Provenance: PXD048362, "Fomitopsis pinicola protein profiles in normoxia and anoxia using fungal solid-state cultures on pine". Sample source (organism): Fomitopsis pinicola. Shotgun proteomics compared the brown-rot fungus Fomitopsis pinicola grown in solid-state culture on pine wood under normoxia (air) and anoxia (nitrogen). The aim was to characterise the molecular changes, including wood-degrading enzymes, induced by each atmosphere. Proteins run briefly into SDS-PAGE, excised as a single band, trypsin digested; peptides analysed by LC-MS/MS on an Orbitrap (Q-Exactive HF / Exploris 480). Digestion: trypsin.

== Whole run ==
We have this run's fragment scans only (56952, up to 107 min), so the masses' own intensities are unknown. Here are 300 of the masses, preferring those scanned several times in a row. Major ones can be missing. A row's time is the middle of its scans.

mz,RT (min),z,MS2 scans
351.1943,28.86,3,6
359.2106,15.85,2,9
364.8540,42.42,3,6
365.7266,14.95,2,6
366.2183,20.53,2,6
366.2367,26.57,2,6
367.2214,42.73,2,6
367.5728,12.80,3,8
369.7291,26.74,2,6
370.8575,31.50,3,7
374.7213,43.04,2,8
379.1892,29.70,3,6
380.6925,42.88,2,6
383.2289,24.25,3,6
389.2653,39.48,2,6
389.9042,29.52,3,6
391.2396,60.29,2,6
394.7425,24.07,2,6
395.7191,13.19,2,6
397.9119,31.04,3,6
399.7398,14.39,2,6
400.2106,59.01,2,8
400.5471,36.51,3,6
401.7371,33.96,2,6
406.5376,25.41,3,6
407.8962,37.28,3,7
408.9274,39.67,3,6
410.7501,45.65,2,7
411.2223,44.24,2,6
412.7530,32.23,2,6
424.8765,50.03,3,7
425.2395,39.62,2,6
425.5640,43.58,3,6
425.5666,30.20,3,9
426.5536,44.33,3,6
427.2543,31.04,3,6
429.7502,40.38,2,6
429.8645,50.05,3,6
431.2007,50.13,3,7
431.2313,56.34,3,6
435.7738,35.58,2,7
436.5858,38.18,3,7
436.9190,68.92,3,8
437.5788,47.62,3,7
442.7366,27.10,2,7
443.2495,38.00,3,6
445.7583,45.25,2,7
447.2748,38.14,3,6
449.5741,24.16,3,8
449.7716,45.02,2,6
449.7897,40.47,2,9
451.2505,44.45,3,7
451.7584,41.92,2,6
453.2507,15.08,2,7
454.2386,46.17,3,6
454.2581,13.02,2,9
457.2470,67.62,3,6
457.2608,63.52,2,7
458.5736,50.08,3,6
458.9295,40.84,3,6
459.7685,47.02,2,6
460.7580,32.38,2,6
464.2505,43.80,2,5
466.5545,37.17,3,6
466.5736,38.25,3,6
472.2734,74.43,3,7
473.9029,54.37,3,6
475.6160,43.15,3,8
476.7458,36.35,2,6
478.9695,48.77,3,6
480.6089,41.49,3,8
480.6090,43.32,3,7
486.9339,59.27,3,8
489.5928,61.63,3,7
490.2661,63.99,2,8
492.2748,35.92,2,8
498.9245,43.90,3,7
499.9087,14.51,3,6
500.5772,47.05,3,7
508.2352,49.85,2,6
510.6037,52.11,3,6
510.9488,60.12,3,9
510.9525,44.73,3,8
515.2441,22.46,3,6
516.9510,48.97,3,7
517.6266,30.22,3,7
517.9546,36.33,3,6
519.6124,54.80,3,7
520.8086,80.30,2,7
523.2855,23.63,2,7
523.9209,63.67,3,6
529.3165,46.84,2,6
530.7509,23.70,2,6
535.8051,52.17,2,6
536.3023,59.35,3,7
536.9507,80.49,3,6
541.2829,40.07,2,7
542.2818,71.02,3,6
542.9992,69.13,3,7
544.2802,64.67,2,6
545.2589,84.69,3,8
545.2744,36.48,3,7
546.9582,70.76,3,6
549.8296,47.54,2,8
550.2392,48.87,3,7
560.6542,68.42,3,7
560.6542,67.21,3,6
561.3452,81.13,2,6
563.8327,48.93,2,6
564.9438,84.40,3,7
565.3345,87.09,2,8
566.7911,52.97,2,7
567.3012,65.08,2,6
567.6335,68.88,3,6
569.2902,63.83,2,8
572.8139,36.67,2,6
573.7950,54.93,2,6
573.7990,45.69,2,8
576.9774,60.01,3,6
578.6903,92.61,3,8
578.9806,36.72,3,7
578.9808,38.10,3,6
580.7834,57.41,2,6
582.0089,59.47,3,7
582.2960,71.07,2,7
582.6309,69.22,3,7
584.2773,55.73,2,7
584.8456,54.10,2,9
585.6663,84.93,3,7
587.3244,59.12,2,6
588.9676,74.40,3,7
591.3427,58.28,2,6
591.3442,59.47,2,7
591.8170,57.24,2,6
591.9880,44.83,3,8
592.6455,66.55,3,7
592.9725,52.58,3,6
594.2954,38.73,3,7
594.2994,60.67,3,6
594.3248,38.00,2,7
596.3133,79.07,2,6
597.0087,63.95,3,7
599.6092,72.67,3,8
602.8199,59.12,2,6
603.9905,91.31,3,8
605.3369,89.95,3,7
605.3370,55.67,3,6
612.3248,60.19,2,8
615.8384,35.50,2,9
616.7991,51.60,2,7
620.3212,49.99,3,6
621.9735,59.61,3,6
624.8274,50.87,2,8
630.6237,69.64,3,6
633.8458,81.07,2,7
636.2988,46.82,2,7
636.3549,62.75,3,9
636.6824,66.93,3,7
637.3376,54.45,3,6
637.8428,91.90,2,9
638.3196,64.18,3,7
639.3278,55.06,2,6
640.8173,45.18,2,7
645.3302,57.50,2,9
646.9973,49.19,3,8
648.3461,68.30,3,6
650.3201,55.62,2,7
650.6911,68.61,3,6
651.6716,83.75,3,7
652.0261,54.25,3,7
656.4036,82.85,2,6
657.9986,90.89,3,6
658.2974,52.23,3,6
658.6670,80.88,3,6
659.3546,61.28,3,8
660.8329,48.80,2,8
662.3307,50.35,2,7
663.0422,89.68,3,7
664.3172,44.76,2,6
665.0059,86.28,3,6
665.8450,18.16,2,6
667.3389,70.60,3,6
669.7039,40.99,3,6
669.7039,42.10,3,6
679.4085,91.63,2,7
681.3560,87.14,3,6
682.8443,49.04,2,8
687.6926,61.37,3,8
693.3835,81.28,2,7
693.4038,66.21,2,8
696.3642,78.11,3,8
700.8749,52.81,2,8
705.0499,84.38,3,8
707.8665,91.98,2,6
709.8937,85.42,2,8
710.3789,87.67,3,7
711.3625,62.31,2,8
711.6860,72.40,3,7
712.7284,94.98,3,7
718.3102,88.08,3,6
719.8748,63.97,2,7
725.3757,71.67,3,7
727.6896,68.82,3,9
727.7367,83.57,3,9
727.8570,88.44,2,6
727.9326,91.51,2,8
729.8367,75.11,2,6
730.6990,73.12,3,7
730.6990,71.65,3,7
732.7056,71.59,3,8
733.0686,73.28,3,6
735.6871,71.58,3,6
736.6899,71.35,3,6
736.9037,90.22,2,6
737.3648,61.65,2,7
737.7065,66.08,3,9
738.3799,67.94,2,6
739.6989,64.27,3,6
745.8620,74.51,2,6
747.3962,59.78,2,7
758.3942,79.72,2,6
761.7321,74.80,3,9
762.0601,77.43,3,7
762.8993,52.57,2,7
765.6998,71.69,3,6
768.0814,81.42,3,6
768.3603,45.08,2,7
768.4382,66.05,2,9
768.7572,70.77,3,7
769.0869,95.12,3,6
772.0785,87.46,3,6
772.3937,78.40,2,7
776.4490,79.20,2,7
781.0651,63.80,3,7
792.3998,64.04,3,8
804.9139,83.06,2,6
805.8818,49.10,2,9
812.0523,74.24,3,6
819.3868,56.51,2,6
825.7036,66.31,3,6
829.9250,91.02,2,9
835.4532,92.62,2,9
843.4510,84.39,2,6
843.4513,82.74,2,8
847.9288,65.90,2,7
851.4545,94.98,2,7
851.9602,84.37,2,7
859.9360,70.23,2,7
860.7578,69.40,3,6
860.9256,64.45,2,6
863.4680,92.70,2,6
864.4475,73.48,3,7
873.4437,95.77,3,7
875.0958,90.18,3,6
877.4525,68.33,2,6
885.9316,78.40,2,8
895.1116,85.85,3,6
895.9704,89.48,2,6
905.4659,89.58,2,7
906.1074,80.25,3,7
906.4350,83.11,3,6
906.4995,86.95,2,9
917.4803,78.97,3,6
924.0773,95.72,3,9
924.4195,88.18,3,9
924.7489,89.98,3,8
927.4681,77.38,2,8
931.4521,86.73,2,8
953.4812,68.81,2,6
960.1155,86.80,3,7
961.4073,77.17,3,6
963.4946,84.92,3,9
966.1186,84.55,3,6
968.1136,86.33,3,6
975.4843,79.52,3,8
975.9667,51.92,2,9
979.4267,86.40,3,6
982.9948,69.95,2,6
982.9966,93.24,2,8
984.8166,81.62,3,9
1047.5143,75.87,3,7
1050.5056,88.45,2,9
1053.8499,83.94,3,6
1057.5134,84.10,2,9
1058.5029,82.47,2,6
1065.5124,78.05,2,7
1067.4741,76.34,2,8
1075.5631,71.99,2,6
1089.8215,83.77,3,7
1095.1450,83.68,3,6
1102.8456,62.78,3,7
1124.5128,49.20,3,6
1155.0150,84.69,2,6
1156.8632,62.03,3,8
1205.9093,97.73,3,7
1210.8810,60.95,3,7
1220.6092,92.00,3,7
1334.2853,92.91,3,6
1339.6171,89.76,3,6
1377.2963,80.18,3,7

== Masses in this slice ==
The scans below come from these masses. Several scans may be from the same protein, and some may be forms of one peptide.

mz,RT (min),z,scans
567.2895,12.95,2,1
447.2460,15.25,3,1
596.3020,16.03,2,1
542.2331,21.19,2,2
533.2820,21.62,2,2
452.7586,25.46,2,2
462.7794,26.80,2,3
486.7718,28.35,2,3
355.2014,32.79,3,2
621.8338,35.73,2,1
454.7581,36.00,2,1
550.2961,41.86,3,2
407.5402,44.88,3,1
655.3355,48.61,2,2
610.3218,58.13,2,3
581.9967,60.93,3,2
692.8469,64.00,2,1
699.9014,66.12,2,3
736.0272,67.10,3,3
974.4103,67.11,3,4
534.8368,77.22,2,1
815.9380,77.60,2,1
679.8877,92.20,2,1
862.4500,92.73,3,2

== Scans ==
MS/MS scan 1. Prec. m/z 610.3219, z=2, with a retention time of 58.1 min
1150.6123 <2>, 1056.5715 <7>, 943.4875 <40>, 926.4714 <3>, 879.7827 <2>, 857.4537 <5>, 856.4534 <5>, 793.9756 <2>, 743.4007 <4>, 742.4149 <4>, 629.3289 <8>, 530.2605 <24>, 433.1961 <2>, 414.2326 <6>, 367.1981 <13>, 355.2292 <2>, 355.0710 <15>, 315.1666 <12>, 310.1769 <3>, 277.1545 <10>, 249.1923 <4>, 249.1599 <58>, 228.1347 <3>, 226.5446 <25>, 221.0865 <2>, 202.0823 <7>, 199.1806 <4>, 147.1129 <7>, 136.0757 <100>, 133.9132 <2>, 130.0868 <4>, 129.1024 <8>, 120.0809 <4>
Sequence: YLSNLVYGYK 99%
From: Proteasome subunit beta (FOMPIDRAFT_1025230, S8FEG6, Fomitopsis schrenkii)
Assigned peaks:
ion	m/z
y1	147.1129
y2	310.1769
y3	367.1981
y4	530.2605
y5	629.3289
y5^2+	315.1666
y6	742.4149
y7	856.4534
y8	943.4875
y9	1056.5715
b2	277.1545
y1-H2O	129.1024
y1-NH3	130.0868
y8-NH3	926.4714
a2	249.1599
internal SN	202.0823
internal NL	228.1347
internal SNLV	414.2326
imm(Y)	136.0757
y7 13C	857.4537

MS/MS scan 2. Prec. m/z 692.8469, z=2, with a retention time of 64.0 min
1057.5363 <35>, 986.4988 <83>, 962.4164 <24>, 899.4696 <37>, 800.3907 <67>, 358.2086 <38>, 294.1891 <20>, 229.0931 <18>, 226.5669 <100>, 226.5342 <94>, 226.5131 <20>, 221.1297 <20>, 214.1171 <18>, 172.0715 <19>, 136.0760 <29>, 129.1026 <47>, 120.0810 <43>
Sequence: VGGNASVTEFFTR 90%
From: Arf-GAP domain-containing protein (FOMPIDRAFT_1025735, S8F123, Fomitopsis schrenkii)
Assigned peaks:
ion	m/z
y6	800.3907
y7	899.4696
y8	986.4988
y9	1057.5363
b3	214.1171
a2	129.1026
internal GN	172.0715
internal GGN	229.0931
imm(F)	120.0810

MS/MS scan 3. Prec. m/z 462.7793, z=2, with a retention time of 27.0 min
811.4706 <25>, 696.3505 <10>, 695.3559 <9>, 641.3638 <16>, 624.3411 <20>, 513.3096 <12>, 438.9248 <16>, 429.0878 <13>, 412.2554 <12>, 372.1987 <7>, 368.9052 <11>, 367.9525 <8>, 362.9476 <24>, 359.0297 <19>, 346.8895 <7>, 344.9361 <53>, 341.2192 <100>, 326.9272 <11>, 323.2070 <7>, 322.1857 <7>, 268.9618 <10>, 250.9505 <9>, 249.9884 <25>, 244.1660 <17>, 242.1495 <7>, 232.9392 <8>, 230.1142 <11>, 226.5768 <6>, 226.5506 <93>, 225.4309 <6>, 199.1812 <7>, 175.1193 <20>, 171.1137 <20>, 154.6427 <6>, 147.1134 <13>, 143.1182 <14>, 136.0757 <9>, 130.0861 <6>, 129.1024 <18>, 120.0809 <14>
Sequence: LGLQTAPPK 99%
From: 40S ribosomal protein S24 (FOMPIDRAFT_1114147, S8EGT4, Fomitopsis schrenkii)
Assigned peaks:
ion	m/z
y1	147.1134
y2	244.1660
y3	341.2192
y6	641.3638
y8	811.4706
b2	171.1137
b4	412.2554
b5	513.3096
y1-H2O	129.1024
y1-NH3	130.0861
y3-H2O	323.2070
y6-NH3	624.3411
a2	143.1182

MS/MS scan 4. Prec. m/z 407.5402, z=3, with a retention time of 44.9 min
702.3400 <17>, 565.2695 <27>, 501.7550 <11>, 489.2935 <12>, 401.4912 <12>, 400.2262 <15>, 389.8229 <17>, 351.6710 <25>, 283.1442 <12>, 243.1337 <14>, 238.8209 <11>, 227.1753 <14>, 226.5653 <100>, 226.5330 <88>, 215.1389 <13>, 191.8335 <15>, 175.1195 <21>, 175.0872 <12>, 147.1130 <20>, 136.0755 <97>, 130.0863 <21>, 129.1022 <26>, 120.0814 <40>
Sequence: YLELHFNER 60%
From: chitin synthase (FOMPIDRAFT_72097, S8ECB2, Fomitopsis schrenkii), if the peptide is right
Assigned peaks:
ion	m/z
y1	175.1195
y4	565.2695
y4^2+	283.1442
y5	702.3400
y5^2+	351.6710
imm(F)	120.0814
imm(Y)	136.0755

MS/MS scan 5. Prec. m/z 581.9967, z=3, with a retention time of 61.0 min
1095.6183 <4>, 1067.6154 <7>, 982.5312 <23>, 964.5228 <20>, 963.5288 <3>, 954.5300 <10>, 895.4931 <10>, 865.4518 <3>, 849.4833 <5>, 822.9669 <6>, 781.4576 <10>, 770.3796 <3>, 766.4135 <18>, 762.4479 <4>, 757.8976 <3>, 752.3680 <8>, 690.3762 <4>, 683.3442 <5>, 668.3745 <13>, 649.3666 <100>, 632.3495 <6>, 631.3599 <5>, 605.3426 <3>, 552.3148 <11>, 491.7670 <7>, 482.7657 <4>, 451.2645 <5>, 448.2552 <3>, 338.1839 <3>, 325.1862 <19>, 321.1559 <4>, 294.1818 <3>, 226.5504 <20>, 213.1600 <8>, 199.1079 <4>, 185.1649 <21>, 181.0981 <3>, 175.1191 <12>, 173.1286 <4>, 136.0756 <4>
Sequence: VLSRPDINSLPTIYR 99%
From: Prohibitin (FOMPIDRAFT_1021463, S8G4B0, Fomitopsis schrenkii)
Assigned peaks:
ion	m/z
y1	175.1191
y2	338.1839
y3	451.2645
y4	552.3148
y5	649.3666
y5^2+	325.1862
y6	762.4479
y7	849.4833
y8	963.5288
y13^2+	766.4135
y14^2+	822.9669
b2	213.1600
b6	668.3745
b7	781.4576
b8	895.4931
b8^2+	448.2552
b9	982.5312
b9^2+	491.7670
b10	1095.6183
y2-NH3	321.1559
y5-H2O	631.3599
y5-NH3	632.3495
y13-NH3^2+	757.8976
b9-H2O	964.5228
b9-H2O^2+	482.7657
a2	185.1649
a10	1067.6154
internal PT-H2O	181.0981
internal PT	199.1079
imm(Y)	136.0756

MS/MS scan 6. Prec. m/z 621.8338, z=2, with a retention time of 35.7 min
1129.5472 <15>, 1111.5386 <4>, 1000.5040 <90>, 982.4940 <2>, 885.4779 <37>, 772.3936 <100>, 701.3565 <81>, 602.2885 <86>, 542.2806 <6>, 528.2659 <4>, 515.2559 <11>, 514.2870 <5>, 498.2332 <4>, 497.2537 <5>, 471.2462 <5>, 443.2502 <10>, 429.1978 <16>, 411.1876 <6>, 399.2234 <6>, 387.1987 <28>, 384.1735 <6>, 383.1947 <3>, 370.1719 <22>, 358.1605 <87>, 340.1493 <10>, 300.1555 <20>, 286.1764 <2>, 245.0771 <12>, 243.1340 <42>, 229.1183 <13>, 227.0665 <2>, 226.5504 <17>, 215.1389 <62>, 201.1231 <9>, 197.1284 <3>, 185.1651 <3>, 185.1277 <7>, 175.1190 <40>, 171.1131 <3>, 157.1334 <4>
Sequence: none found
Part of the spectrum fits: LEDLAVSQPDR/2 at m/z 621.82, with y1 175.1190, b2 243.1340, b3 358.1605, y3 387.1987, b4 471.2462, y4 515.2559, b5 542.2806, y5 602.2885, y6 701.3565, y7 772.3936, y8 885.4779, y9 1000.5040, y10 1129.5472

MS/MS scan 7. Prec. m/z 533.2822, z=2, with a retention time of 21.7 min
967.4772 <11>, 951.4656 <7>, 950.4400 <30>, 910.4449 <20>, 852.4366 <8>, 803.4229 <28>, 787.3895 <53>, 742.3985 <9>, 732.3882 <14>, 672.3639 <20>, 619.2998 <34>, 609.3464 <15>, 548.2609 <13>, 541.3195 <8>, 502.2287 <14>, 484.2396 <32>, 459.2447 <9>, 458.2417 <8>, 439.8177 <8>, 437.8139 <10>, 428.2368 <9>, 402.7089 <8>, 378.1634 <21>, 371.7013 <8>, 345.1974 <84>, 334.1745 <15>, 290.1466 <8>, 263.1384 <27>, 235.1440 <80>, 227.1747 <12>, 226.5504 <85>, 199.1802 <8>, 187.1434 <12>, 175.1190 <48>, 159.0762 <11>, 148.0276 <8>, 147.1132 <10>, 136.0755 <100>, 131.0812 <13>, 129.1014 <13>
Sequence: VYAIAGSQEK 99%
From: Enoyl reductase (ER) domain-containing protein (FOMPIDRAFT_1023311, S8EDX8, Fomitopsis schrenkii)
Assigned peaks:
ion	m/z
y1	147.1132
y5	548.2609
y6	619.2998
y7	732.3882
y8	803.4229
b2	263.1384
b3	334.1745
y1-H2O	129.1014
a2	235.1440
imm(Y)	136.0755

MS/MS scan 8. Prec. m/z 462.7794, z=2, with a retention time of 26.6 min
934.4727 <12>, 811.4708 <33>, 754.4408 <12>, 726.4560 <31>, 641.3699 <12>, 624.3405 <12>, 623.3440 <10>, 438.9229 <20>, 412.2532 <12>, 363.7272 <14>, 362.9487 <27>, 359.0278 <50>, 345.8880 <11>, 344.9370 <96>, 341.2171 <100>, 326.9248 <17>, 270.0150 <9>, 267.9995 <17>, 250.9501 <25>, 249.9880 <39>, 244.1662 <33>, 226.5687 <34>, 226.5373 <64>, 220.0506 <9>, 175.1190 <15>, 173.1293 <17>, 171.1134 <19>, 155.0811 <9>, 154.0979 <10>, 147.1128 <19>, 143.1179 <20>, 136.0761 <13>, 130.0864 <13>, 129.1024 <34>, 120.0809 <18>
The same precursor as scan 3 and at about the same time. Shared peaks include scan 3's b2, b4, y1, y2, y3, y6 and y8.
Sequence: LGLQTAPPK 99%
From: 40S ribosomal protein S24 (FOMPIDRAFT_1114147, S8EGT4, Fomitopsis schrenkii)
Assigned peaks:
ion	m/z
y1	147.1128
y2	244.1662
y3	341.2171
y6	641.3699
y7	754.4408
y8	811.4708
b2	171.1134
b4	412.2532
y1-H2O	129.1024
y1-NH3	130.0864
y6-H2O	623.3440
y6-NH3	624.3405
a2	143.1179

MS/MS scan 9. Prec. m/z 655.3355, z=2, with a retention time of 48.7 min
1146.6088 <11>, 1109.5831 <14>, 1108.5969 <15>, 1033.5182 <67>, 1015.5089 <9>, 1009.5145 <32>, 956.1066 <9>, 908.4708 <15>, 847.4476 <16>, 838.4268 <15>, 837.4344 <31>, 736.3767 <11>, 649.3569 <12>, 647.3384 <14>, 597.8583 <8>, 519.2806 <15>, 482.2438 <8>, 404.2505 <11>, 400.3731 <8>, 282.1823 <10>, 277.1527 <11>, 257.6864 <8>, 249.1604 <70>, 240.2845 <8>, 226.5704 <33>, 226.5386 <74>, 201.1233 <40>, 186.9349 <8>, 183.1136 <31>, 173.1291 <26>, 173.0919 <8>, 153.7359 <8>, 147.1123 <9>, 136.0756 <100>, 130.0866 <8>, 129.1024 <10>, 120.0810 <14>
Sequence: YLGESLQDGSLK 99%
From: Enoyl reductase (ER) domain-containing protein (FOMPIDRAFT_1023311, S8EDX8, Fomitopsis schrenkii)
Assigned peaks:
ion	m/z
y1	147.1123
y4	404.2505
y5	519.2806
y6	647.3384
y8	847.4476
y10	1033.5182
y11	1146.6088
b2	277.1527
y1-H2O	129.1024
y1-NH3	130.0866
y10-H2O	1015.5089
a2	249.1604
internal SL-CO	173.1291
internal SL-H2O	183.1136
internal SL	201.1233
imm(Y)	136.0756

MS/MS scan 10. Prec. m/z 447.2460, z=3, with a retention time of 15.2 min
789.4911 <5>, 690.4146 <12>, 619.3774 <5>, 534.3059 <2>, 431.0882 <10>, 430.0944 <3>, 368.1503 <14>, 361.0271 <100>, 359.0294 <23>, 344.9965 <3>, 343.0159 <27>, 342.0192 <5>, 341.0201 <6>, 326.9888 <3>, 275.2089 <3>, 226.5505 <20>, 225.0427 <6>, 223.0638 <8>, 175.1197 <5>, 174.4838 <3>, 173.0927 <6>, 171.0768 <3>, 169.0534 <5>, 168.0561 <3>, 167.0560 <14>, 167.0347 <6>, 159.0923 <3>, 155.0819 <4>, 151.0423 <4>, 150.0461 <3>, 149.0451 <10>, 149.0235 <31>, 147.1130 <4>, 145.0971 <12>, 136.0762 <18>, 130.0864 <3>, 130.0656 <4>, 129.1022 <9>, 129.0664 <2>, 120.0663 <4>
Sequence: ATAGSYVASGTVKK 90%
From: Proteasome subunit beta (FOMPIDRAFT_1025230, S8FEG6, Fomitopsis schrenkii)
Assigned peaks:
ion	m/z
y1	147.1130
y2	275.2089
y6	619.3774
y7	690.4146
y8	789.4911
b2	173.0927
y1-H2O	129.1022
y1-NH3	130.0864
b2-H2O	155.0819
a2	145.0971
imm(Y)	136.0762

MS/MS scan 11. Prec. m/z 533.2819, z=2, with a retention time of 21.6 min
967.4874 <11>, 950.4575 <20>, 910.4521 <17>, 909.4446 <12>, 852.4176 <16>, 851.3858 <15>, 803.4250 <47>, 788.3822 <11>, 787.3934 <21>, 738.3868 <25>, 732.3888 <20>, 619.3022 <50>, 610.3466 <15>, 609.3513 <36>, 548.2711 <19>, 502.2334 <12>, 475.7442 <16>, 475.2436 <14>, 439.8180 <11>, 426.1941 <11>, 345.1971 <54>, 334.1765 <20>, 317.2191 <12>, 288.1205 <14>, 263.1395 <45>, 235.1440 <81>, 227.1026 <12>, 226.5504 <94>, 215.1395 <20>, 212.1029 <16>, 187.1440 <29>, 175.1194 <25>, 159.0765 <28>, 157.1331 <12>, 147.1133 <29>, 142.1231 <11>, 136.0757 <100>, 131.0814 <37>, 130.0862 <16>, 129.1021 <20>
Same precursor as scan 7 and at about the same time. Shared peaks include scan 7's b2, b3, y1, y5, y6, y7 and y8.
Sequence: VYAIAGSQEK 99%
From: Enoyl reductase (ER) domain-containing protein (FOMPIDRAFT_1023311, S8EDX8, Fomitopsis schrenkii)
Assigned peaks:
ion	m/z
y1	147.1133
y5	548.2711
y6	619.3022
y7	732.3888
y8	803.4250
b2	263.1395
b3	334.1765
y1-H2O	129.1021
y1-NH3	130.0862
a2	235.1440
imm(Y)	136.0757

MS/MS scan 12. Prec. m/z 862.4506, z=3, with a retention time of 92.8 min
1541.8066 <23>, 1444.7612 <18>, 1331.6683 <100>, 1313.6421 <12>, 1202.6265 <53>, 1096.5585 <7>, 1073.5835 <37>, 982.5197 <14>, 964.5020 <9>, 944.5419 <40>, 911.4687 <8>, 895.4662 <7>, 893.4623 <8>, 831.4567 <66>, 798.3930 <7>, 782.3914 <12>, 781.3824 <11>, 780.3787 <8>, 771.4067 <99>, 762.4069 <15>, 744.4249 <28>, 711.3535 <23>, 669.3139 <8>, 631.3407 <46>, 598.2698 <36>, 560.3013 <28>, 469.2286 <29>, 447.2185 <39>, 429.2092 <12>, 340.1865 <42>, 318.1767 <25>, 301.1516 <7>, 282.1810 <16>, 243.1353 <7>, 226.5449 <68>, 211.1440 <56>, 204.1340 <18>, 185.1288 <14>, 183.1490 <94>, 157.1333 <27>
Sequence: FHVVEGLENAPSALNLLFTGGNTGK 60%
From: Enoyl reductase (ER) domain-containing protein (FOMPIDRAFT_1023311, S8EDX8, Fomitopsis schrenkii), if the peptide is right
Assigned peaks:
ion	m/z
y2	204.1340
y8	781.3824
b8	911.4687
b10	1096.5585
b8-H2O	893.4623

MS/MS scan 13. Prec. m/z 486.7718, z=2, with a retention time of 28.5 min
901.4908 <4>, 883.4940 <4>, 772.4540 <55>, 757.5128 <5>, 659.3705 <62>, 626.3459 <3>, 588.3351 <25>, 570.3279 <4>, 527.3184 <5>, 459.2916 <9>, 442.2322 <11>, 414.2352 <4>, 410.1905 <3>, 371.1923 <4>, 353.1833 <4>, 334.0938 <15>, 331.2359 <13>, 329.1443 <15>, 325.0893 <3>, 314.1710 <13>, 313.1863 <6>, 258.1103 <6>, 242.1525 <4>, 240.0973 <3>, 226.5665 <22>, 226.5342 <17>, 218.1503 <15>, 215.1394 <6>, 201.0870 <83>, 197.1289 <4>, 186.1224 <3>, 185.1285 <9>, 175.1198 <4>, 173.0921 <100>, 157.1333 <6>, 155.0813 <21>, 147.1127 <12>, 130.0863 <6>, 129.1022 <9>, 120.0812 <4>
Sequence: AELAEQLAK 99%
From: 40S ribosomal protein S24 (FOMPIDRAFT_1114147, S8EGT4, Fomitopsis schrenkii)
Assigned peaks:
ion	m/z
y1	147.1127
y2	218.1503
y3	331.2359
y4	459.2916
y5	588.3351
y6	659.3705
y7	772.4540
y8	901.4908
b2	201.0870
b3	314.1710
y1-H2O	129.1022
y1-NH3	130.0863
y5-H2O	570.3279
y8-H2O	883.4940
a2	173.0921
internal LA-CO	157.1333
internal LA	185.1285
internal EQ-H2O	240.0973
internal EQ	258.1103
internal QLA	313.1863
internal AEQ	329.1443
internal EQL-H2O	353.1833
internal EQL	371.1923
internal LAEQ	442.2322

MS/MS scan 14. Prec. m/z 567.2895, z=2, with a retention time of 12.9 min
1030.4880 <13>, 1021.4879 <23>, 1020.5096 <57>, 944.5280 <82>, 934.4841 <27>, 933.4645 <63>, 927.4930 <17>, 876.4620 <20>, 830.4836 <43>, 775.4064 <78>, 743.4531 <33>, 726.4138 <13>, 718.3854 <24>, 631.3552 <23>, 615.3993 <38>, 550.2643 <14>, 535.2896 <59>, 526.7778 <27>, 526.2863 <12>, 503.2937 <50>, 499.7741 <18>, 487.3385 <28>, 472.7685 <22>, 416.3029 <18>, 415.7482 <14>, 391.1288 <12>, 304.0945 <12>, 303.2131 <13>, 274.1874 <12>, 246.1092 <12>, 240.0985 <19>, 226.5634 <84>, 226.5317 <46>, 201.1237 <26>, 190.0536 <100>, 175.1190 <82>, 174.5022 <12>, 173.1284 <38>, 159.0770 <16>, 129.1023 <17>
Sequence: [+42.0106]-M[+15.9949]NSQQALKR 99%
From: Prohibitin (FOMPIDRAFT_1021463, S8G4B0, Fomitopsis schrenkii)
Assigned peaks:
ion	m/z
y1	175.1190
y2	303.2131
y3	416.3029
y4	487.3385
y5	615.3993
y6	743.4531
y7	830.4836
y7^2+	415.7482
y8	944.5280
y8^2+	472.7685
b1	190.0536
b2	304.0945
b3	391.1288
y8-NH3	927.4930
b2-CH4SO	240.0985
parent-CH4SO^2+	535.2896
Further peaks fit a co-eluting peptide: LSGTGSQGATVR/2 at m/z 567.30, with b2 201.1237, y2 274.1874, y5 503.2937, y6 631.3552, y7 718.3854, y8 775.4064, y11 1020.5096

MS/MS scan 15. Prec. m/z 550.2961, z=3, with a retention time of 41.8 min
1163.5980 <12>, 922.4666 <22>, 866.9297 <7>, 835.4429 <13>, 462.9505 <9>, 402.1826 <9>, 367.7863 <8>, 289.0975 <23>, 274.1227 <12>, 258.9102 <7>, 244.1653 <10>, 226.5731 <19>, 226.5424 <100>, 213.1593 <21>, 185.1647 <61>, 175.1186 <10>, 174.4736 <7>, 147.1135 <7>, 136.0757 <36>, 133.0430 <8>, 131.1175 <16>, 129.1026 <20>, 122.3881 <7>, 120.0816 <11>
Sequence: IVLC[+57.0215]GAISEYNGKPK 90%
From: Enoyl reductase (ER) domain-containing protein (FOMPIDRAFT_1023311, S8EDX8, Fomitopsis schrenkii)
Assigned peaks:
ion	m/z
y1	147.1135
y2	244.1653
y7	835.4429
y8	922.4666
y11	1163.5980
b2	213.1593
y1-H2O	129.1026
a2	185.1647
internal C[+57.0215]GA	289.0975
internal LC[+57.0215]GA	402.1826
imm(C(cam))	133.0430
imm(Y)	136.0757

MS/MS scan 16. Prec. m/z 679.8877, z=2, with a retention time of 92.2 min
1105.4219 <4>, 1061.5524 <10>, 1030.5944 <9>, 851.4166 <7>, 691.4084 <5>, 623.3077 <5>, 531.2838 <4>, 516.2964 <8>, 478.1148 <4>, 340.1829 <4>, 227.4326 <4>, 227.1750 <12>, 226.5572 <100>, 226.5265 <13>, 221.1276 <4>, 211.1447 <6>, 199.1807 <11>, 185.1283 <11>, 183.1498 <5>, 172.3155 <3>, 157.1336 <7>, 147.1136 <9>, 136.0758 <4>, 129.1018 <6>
Sequence: ALLPLLDSFGNAK 90%
From: chitin synthase (FOMPIDRAFT_72097, S8ECB2, Fomitopsis schrenkii)
Assigned peaks:
ion	m/z
y1	147.1136
y6	623.3077
y8	851.4166
y10	1061.5524
y10^2+	531.2838
b2	185.1283
y1-H2O	129.1018
a2	157.1336

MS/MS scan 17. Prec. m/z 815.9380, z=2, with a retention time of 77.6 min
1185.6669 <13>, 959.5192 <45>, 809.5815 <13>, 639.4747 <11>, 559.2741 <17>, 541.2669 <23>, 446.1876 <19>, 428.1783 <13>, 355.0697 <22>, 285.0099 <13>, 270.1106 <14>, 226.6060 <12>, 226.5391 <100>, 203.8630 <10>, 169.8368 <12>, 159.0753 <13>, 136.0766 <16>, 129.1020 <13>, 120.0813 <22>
Sequence: SADTALLPVATFEAPK 90%
From: Uncharacterized protein (FOMPIDRAFT_1116789, S8FY17, Fomitopsis schrenkii)
Assigned peaks:
ion	m/z
y9	959.5192
y11	1185.6669
b2	159.0753
b5	446.1876
b6	559.2741
y1-H2O	129.1020
b5-H2O	428.1783
b6-H2O	541.2669
imm(F)	120.0813

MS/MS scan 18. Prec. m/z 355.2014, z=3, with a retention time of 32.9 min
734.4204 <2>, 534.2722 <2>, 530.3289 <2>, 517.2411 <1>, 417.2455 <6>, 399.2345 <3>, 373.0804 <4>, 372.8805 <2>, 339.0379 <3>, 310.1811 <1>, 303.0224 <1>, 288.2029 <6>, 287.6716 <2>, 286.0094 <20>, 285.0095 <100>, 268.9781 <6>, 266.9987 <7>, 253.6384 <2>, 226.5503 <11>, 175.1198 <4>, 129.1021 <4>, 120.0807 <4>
Sequence: SNKGFLELR 99%
From: Prohibitin (FOMPIDRAFT_1021463, S8G4B0, Fomitopsis schrenkii)
Assigned peaks:
ion	m/z
y1	175.1198
y2	288.2029
y3	417.2455
y4	530.3289
y6	734.4204
b5	534.2722
y3-H2O	399.2345
b5-NH3	517.2411
imm(F)	120.0807

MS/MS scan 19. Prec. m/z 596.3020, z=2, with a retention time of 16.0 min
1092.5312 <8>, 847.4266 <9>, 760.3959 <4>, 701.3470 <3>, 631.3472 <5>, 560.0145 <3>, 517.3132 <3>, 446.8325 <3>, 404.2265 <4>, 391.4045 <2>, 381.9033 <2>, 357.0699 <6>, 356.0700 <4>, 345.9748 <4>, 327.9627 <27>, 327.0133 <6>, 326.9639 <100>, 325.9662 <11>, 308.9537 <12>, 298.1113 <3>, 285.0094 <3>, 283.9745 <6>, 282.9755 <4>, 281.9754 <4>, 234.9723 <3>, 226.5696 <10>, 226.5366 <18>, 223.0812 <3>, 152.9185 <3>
Sequence: VGSTSENITQR 90%
From: RNA helicase (FOMPIDRAFT_1023527, S8ECM0, Fomitopsis schrenkii)
Assigned peaks:
ion	m/z
y3	404.2265
y4	517.3132
y5	631.3472
y6	760.3959
y7	847.4266
y10	1092.5312

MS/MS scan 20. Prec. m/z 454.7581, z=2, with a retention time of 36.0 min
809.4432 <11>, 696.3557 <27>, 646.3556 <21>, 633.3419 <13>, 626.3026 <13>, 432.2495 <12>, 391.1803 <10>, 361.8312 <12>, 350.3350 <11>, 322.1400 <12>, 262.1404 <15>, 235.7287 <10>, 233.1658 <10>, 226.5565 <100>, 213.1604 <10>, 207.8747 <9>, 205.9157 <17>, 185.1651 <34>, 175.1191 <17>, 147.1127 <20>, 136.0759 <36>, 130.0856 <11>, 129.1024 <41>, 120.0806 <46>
Sequence: VLTYGLDK 99%
From: chitin synthase (FOMPIDRAFT_72097, S8ECB2, Fomitopsis schrenkii)
Assigned peaks:
ion	m/z
y1	147.1127
y2	262.1404
y4	432.2495
y6	696.3557
y7	809.4432
b2	213.1604
y1-H2O	129.1024
y1-NH3	130.0856
a2	185.1651
internal TYG	322.1400
imm(Y)	136.0759

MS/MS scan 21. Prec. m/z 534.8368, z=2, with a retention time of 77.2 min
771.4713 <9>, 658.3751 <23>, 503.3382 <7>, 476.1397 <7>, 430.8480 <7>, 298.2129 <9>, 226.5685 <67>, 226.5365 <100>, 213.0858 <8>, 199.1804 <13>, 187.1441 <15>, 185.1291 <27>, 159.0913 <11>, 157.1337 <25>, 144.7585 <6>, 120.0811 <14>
Sequence: ALLLPDLVSK 90%
From: chitin synthase (FOMPIDRAFT_72097, S8ECB2, Fomitopsis schrenkii)
Assigned peaks:
ion	m/z
y6	658.3751
y7	771.4713
b2	185.1291
b3	298.2129
a2	157.1337

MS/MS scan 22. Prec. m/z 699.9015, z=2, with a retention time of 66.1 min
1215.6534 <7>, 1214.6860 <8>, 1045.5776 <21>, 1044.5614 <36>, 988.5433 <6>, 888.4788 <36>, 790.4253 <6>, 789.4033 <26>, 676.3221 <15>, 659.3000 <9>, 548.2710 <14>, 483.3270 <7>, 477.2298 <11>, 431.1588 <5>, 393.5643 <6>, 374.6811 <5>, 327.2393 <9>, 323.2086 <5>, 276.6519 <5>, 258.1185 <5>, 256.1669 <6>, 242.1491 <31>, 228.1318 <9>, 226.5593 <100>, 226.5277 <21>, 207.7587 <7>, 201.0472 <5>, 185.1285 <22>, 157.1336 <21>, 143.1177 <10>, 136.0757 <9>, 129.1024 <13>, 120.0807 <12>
Sequence: ALGLGVVIQAGEGSK 99%
From: Enoyl reductase (ER) domain-containing protein (FOMPIDRAFT_1023311, S8EDX8, Fomitopsis schrenkii)
Assigned peaks:
ion	m/z
y5	477.2298
y6	548.2710
y7	676.3221
y8	789.4033
y9	888.4788
y11	1044.5614
y13	1214.6860
b2	185.1285
b3	242.1491
y1-H2O	129.1024
y7-NH3	659.3000
a2	157.1336
internal GLG	228.1318
internal GVV	256.1669

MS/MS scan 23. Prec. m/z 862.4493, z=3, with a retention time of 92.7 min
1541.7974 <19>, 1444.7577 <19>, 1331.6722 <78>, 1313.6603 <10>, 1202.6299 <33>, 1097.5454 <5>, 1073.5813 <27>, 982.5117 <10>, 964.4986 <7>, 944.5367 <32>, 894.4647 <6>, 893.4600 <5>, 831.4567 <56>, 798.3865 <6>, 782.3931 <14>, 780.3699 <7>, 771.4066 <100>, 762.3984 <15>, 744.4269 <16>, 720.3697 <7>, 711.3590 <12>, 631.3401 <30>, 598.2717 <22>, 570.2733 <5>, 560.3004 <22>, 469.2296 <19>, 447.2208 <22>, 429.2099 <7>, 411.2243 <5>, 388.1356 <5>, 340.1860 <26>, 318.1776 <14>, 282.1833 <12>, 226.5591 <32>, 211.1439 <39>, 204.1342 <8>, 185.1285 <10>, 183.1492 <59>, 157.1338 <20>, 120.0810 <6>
Sequence: FHVVEGLENAPSALNLLFTGGNTGK 60%
From: Enoyl reductase (ER) domain-containing protein (FOMPIDRAFT_1023311, S8EDX8, Fomitopsis schrenkii), if the peptide is right
Assigned peaks:
ion	m/z
y2	204.1342
y9	894.4647
b8-H2O	893.4600
b8-H2O^2+	447.2208
imm(F)	120.0810

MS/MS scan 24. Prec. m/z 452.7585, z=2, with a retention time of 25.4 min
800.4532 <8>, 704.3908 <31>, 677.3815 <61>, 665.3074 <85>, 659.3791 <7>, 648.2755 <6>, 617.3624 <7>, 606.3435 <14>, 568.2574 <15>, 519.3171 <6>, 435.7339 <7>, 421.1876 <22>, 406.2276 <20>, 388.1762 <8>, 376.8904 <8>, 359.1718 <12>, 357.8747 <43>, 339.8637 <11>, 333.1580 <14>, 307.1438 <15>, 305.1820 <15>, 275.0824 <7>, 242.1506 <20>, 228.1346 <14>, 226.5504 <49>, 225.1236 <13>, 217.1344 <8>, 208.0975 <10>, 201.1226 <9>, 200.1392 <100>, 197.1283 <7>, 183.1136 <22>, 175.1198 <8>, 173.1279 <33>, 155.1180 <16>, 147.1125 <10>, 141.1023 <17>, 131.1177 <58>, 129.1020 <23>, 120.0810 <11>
Sequence: NIASLTGTK 99%
From: Prohibitin (FOMPIDRAFT_1021463, S8G4B0, Fomitopsis schrenkii)
Assigned peaks:
ion	m/z
y1	147.1125
y3	305.1820
y4	406.2276
y5	519.3171
y6	606.3435
y7	677.3815
b2	228.1346
y1-H2O	129.1020
y7-H2O	659.3791
a2	200.1392

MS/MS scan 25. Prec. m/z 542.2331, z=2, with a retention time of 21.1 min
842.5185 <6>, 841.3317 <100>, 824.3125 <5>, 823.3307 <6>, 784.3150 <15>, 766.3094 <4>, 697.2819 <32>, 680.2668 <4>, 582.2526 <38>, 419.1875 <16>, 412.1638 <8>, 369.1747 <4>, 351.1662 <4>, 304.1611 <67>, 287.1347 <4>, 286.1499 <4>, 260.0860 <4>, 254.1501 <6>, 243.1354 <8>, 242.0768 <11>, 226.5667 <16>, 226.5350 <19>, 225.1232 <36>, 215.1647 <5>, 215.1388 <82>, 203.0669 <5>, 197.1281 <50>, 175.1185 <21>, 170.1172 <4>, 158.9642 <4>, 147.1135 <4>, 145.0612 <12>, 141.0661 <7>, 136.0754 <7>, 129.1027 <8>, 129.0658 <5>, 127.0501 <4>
Sequence: ELGSDYDER 99%
From: Prohibitin (FOMPIDRAFT_1021463, S8G4B0, Fomitopsis schrenkii)
Assigned peaks:
ion	m/z
y1	175.1185
y2	304.1611
y3	419.1875
y4	582.2526
y5	697.2819
y6	784.3150
y7	841.3317
b2	243.1354
y2-H2O	286.1499
y2-NH3	287.1347
y6-H2O	766.3094
y7-H2O	823.3307
y7-NH3	824.3125
y7-H2O^2+	412.1638
b2-H2O	225.1232
b4-H2O	369.1747
a2	215.1388
internal GS-H2O	127.0501
internal GS	145.0612
internal SD	203.0669
internal GSD-H2O	242.0768
internal GSD	260.0860
imm(Y)	136.0754

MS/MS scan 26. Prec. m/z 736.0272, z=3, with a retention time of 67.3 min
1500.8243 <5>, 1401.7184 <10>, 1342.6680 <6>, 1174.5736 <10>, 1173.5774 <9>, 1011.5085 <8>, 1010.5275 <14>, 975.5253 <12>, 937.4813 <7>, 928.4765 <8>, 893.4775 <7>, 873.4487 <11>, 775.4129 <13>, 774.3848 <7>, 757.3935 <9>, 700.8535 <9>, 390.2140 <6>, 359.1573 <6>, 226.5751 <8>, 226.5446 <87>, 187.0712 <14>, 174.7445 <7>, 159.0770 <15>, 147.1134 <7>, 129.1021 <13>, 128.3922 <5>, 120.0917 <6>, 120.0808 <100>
Sequence: DAFSGNTINLYHVQQQGWK 99%
From: Proteasome subunit beta (FOMPIDRAFT_1025230, S8FEG6, Fomitopsis schrenkii)
Assigned peaks:
ion	m/z
y1	147.1134
y3	390.2140
y6	774.3848
y7	873.4487
y8	1010.5275
y9	1173.5774
y11^2+	700.8535
y12^2+	757.3935
b2	187.0712
y1-H2O	129.1021
a2	159.0770
imm(F)	120.0808
y9 13C	1174.5736

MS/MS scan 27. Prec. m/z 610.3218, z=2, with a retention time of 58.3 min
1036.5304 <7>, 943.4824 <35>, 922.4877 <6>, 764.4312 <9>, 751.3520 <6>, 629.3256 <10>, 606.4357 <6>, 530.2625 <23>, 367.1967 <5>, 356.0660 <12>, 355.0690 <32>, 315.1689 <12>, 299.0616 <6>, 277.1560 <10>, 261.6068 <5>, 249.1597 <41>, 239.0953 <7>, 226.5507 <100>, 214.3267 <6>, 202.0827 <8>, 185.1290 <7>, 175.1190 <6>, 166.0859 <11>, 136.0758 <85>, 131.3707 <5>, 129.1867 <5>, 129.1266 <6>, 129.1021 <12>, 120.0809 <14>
Same precursor as scan 1 and at about the same time. The peaks in common include scan 1's b2, y3, y4, y5, y5^2+ and y8.
Sequence: YLSNLVYGYK 90%
From: Proteasome subunit beta (FOMPIDRAFT_1025230, S8FEG6, Fomitopsis schrenkii)
Assigned peaks:
ion	m/z
y3	367.1967
y4	530.2625
y5	629.3256
y5^2+	315.1689
y8	943.4824
b2	277.1560
y1-H2O	129.1021
a2	249.1597
internal SN	202.0827
imm(Y)	136.0758

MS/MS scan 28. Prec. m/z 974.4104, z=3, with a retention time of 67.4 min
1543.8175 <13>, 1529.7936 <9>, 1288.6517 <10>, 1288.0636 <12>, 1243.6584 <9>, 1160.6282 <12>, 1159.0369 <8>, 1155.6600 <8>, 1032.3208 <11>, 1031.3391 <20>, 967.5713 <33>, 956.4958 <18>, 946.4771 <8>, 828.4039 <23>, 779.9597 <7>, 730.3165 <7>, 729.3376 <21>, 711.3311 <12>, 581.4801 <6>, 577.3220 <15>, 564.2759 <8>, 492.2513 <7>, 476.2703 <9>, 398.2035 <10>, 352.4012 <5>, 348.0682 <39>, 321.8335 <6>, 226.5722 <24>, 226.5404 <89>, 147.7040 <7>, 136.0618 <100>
Sequence: not identified

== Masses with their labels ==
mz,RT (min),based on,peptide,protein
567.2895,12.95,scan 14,[+42.0106]-M[+15.9949]NSQQALKR,Prohibitin (S8G4B0)
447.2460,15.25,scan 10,ATAGSYVASGTVKK,Proteasome subunit beta (S8FEG6)
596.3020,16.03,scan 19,VGSTSENITQR,RNA helicase (S8ECM0)
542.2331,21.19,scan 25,ELGSDYDER,Prohibitin (S8G4B0)
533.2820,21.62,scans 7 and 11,VYAIAGSQEK,Enoyl reductase (ER) domain-containing protein (S8EDX8)
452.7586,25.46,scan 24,NIASLTGTK,Prohibitin (S8G4B0)
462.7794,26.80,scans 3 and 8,LGLQTAPPK,40S ribosomal protein S24 (S8EGT4)
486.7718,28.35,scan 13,AELAEQLAK,40S ribosomal protein S24 (S8EGT4)
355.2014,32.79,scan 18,SNKGFLELR,Prohibitin (S8G4B0)
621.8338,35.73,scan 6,no label,-
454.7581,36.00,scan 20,VLTYGLDK,chitin synthase (S8ECB2)
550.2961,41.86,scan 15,IVLC[+57.0215]GAISEYNGKPK,Enoyl reductase (ER) domain-containing protein (S8EDX8)
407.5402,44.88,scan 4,YLELHFNER (uncertain),"chitin synthase (S8ECB2), if the peptide is right"
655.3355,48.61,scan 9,YLGESLQDGSLK,Enoyl reductase (ER) domain-containing protein (S8EDX8)
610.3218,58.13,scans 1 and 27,YLSNLVYGYK,Proteasome subunit beta (S8FEG6)
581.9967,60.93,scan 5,VLSRPDINSLPTIYR,Prohibitin (S8G4B0)
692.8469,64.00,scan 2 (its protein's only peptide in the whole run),VGGNASVTEFFTR,Arf-GAP domain-containing protein (S8F123) (rests on one peptide)
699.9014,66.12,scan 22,ALGLGVVIQAGEGSK,Enoyl reductase (ER) domain-containing protein (S8EDX8)
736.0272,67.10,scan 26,DAFSGNTINLYHVQQQGWK,Proteasome subunit beta (S8FEG6)
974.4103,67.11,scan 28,no label,-
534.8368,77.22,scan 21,ALLLPDLVSK,chitin synthase (S8ECB2)
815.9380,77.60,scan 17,SADTALLPVATFEAPK,Uncharacterized protein (S8FY17)
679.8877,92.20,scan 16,ALLPLLDSFGNAK,chitin synthase (S8ECB2)
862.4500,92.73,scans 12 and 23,FHVVEGLENAPSALNLLFTGGNTGK (uncertain),"Enoyl reductase (ER) domain-containing protein (S8EDX8), if the peptide is right"

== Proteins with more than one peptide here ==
- Scans 1, 10, 26 and 27: 3 peptides of Proteasome subunit beta (FOMPIDRAFT_1025230, S8FEG6, Fomitopsis schrenkii). These scans cover residues 102-115, 164-173 and 249-267 of its 304 residues.
- Scans 3, 8 and 13: 2 peptides of 40S ribosomal protein S24 (FOMPIDRAFT_1114147, S8EGT4, Fomitopsis schrenkii). These scans cover residues 42-50 and 98-106 of its 138 residues.
- Scans 5, 14, 18, 24 and 25: 5 peptides of Prohibitin (FOMPIDRAFT_1021463, S8G4B0, Fomitopsis schrenkii). These scans cover residues 1-9, 103-111, 122-145 and 258-266 of its 309 residues.
- Scans 7, 9, 11, 15 and 22: 4 peptides of Enoyl reductase (ER) domain-containing protein (FOMPIDRAFT_1023311, S8EDX8, Fomitopsis schrenkii). These scans cover residues 75-89, 178-187, 244-258 and 291-302 of its 342 residues. Scans 12 and 23 may belong here too.
- Scans 16, 20 and 21: 3 peptides of chitin synthase (FOMPIDRAFT_72097, S8ECB2, Fomitopsis schrenkii). These scans cover residues 158-170, 199-206 and 703-712 of its 2001 residues. Scan 4 may belong here too.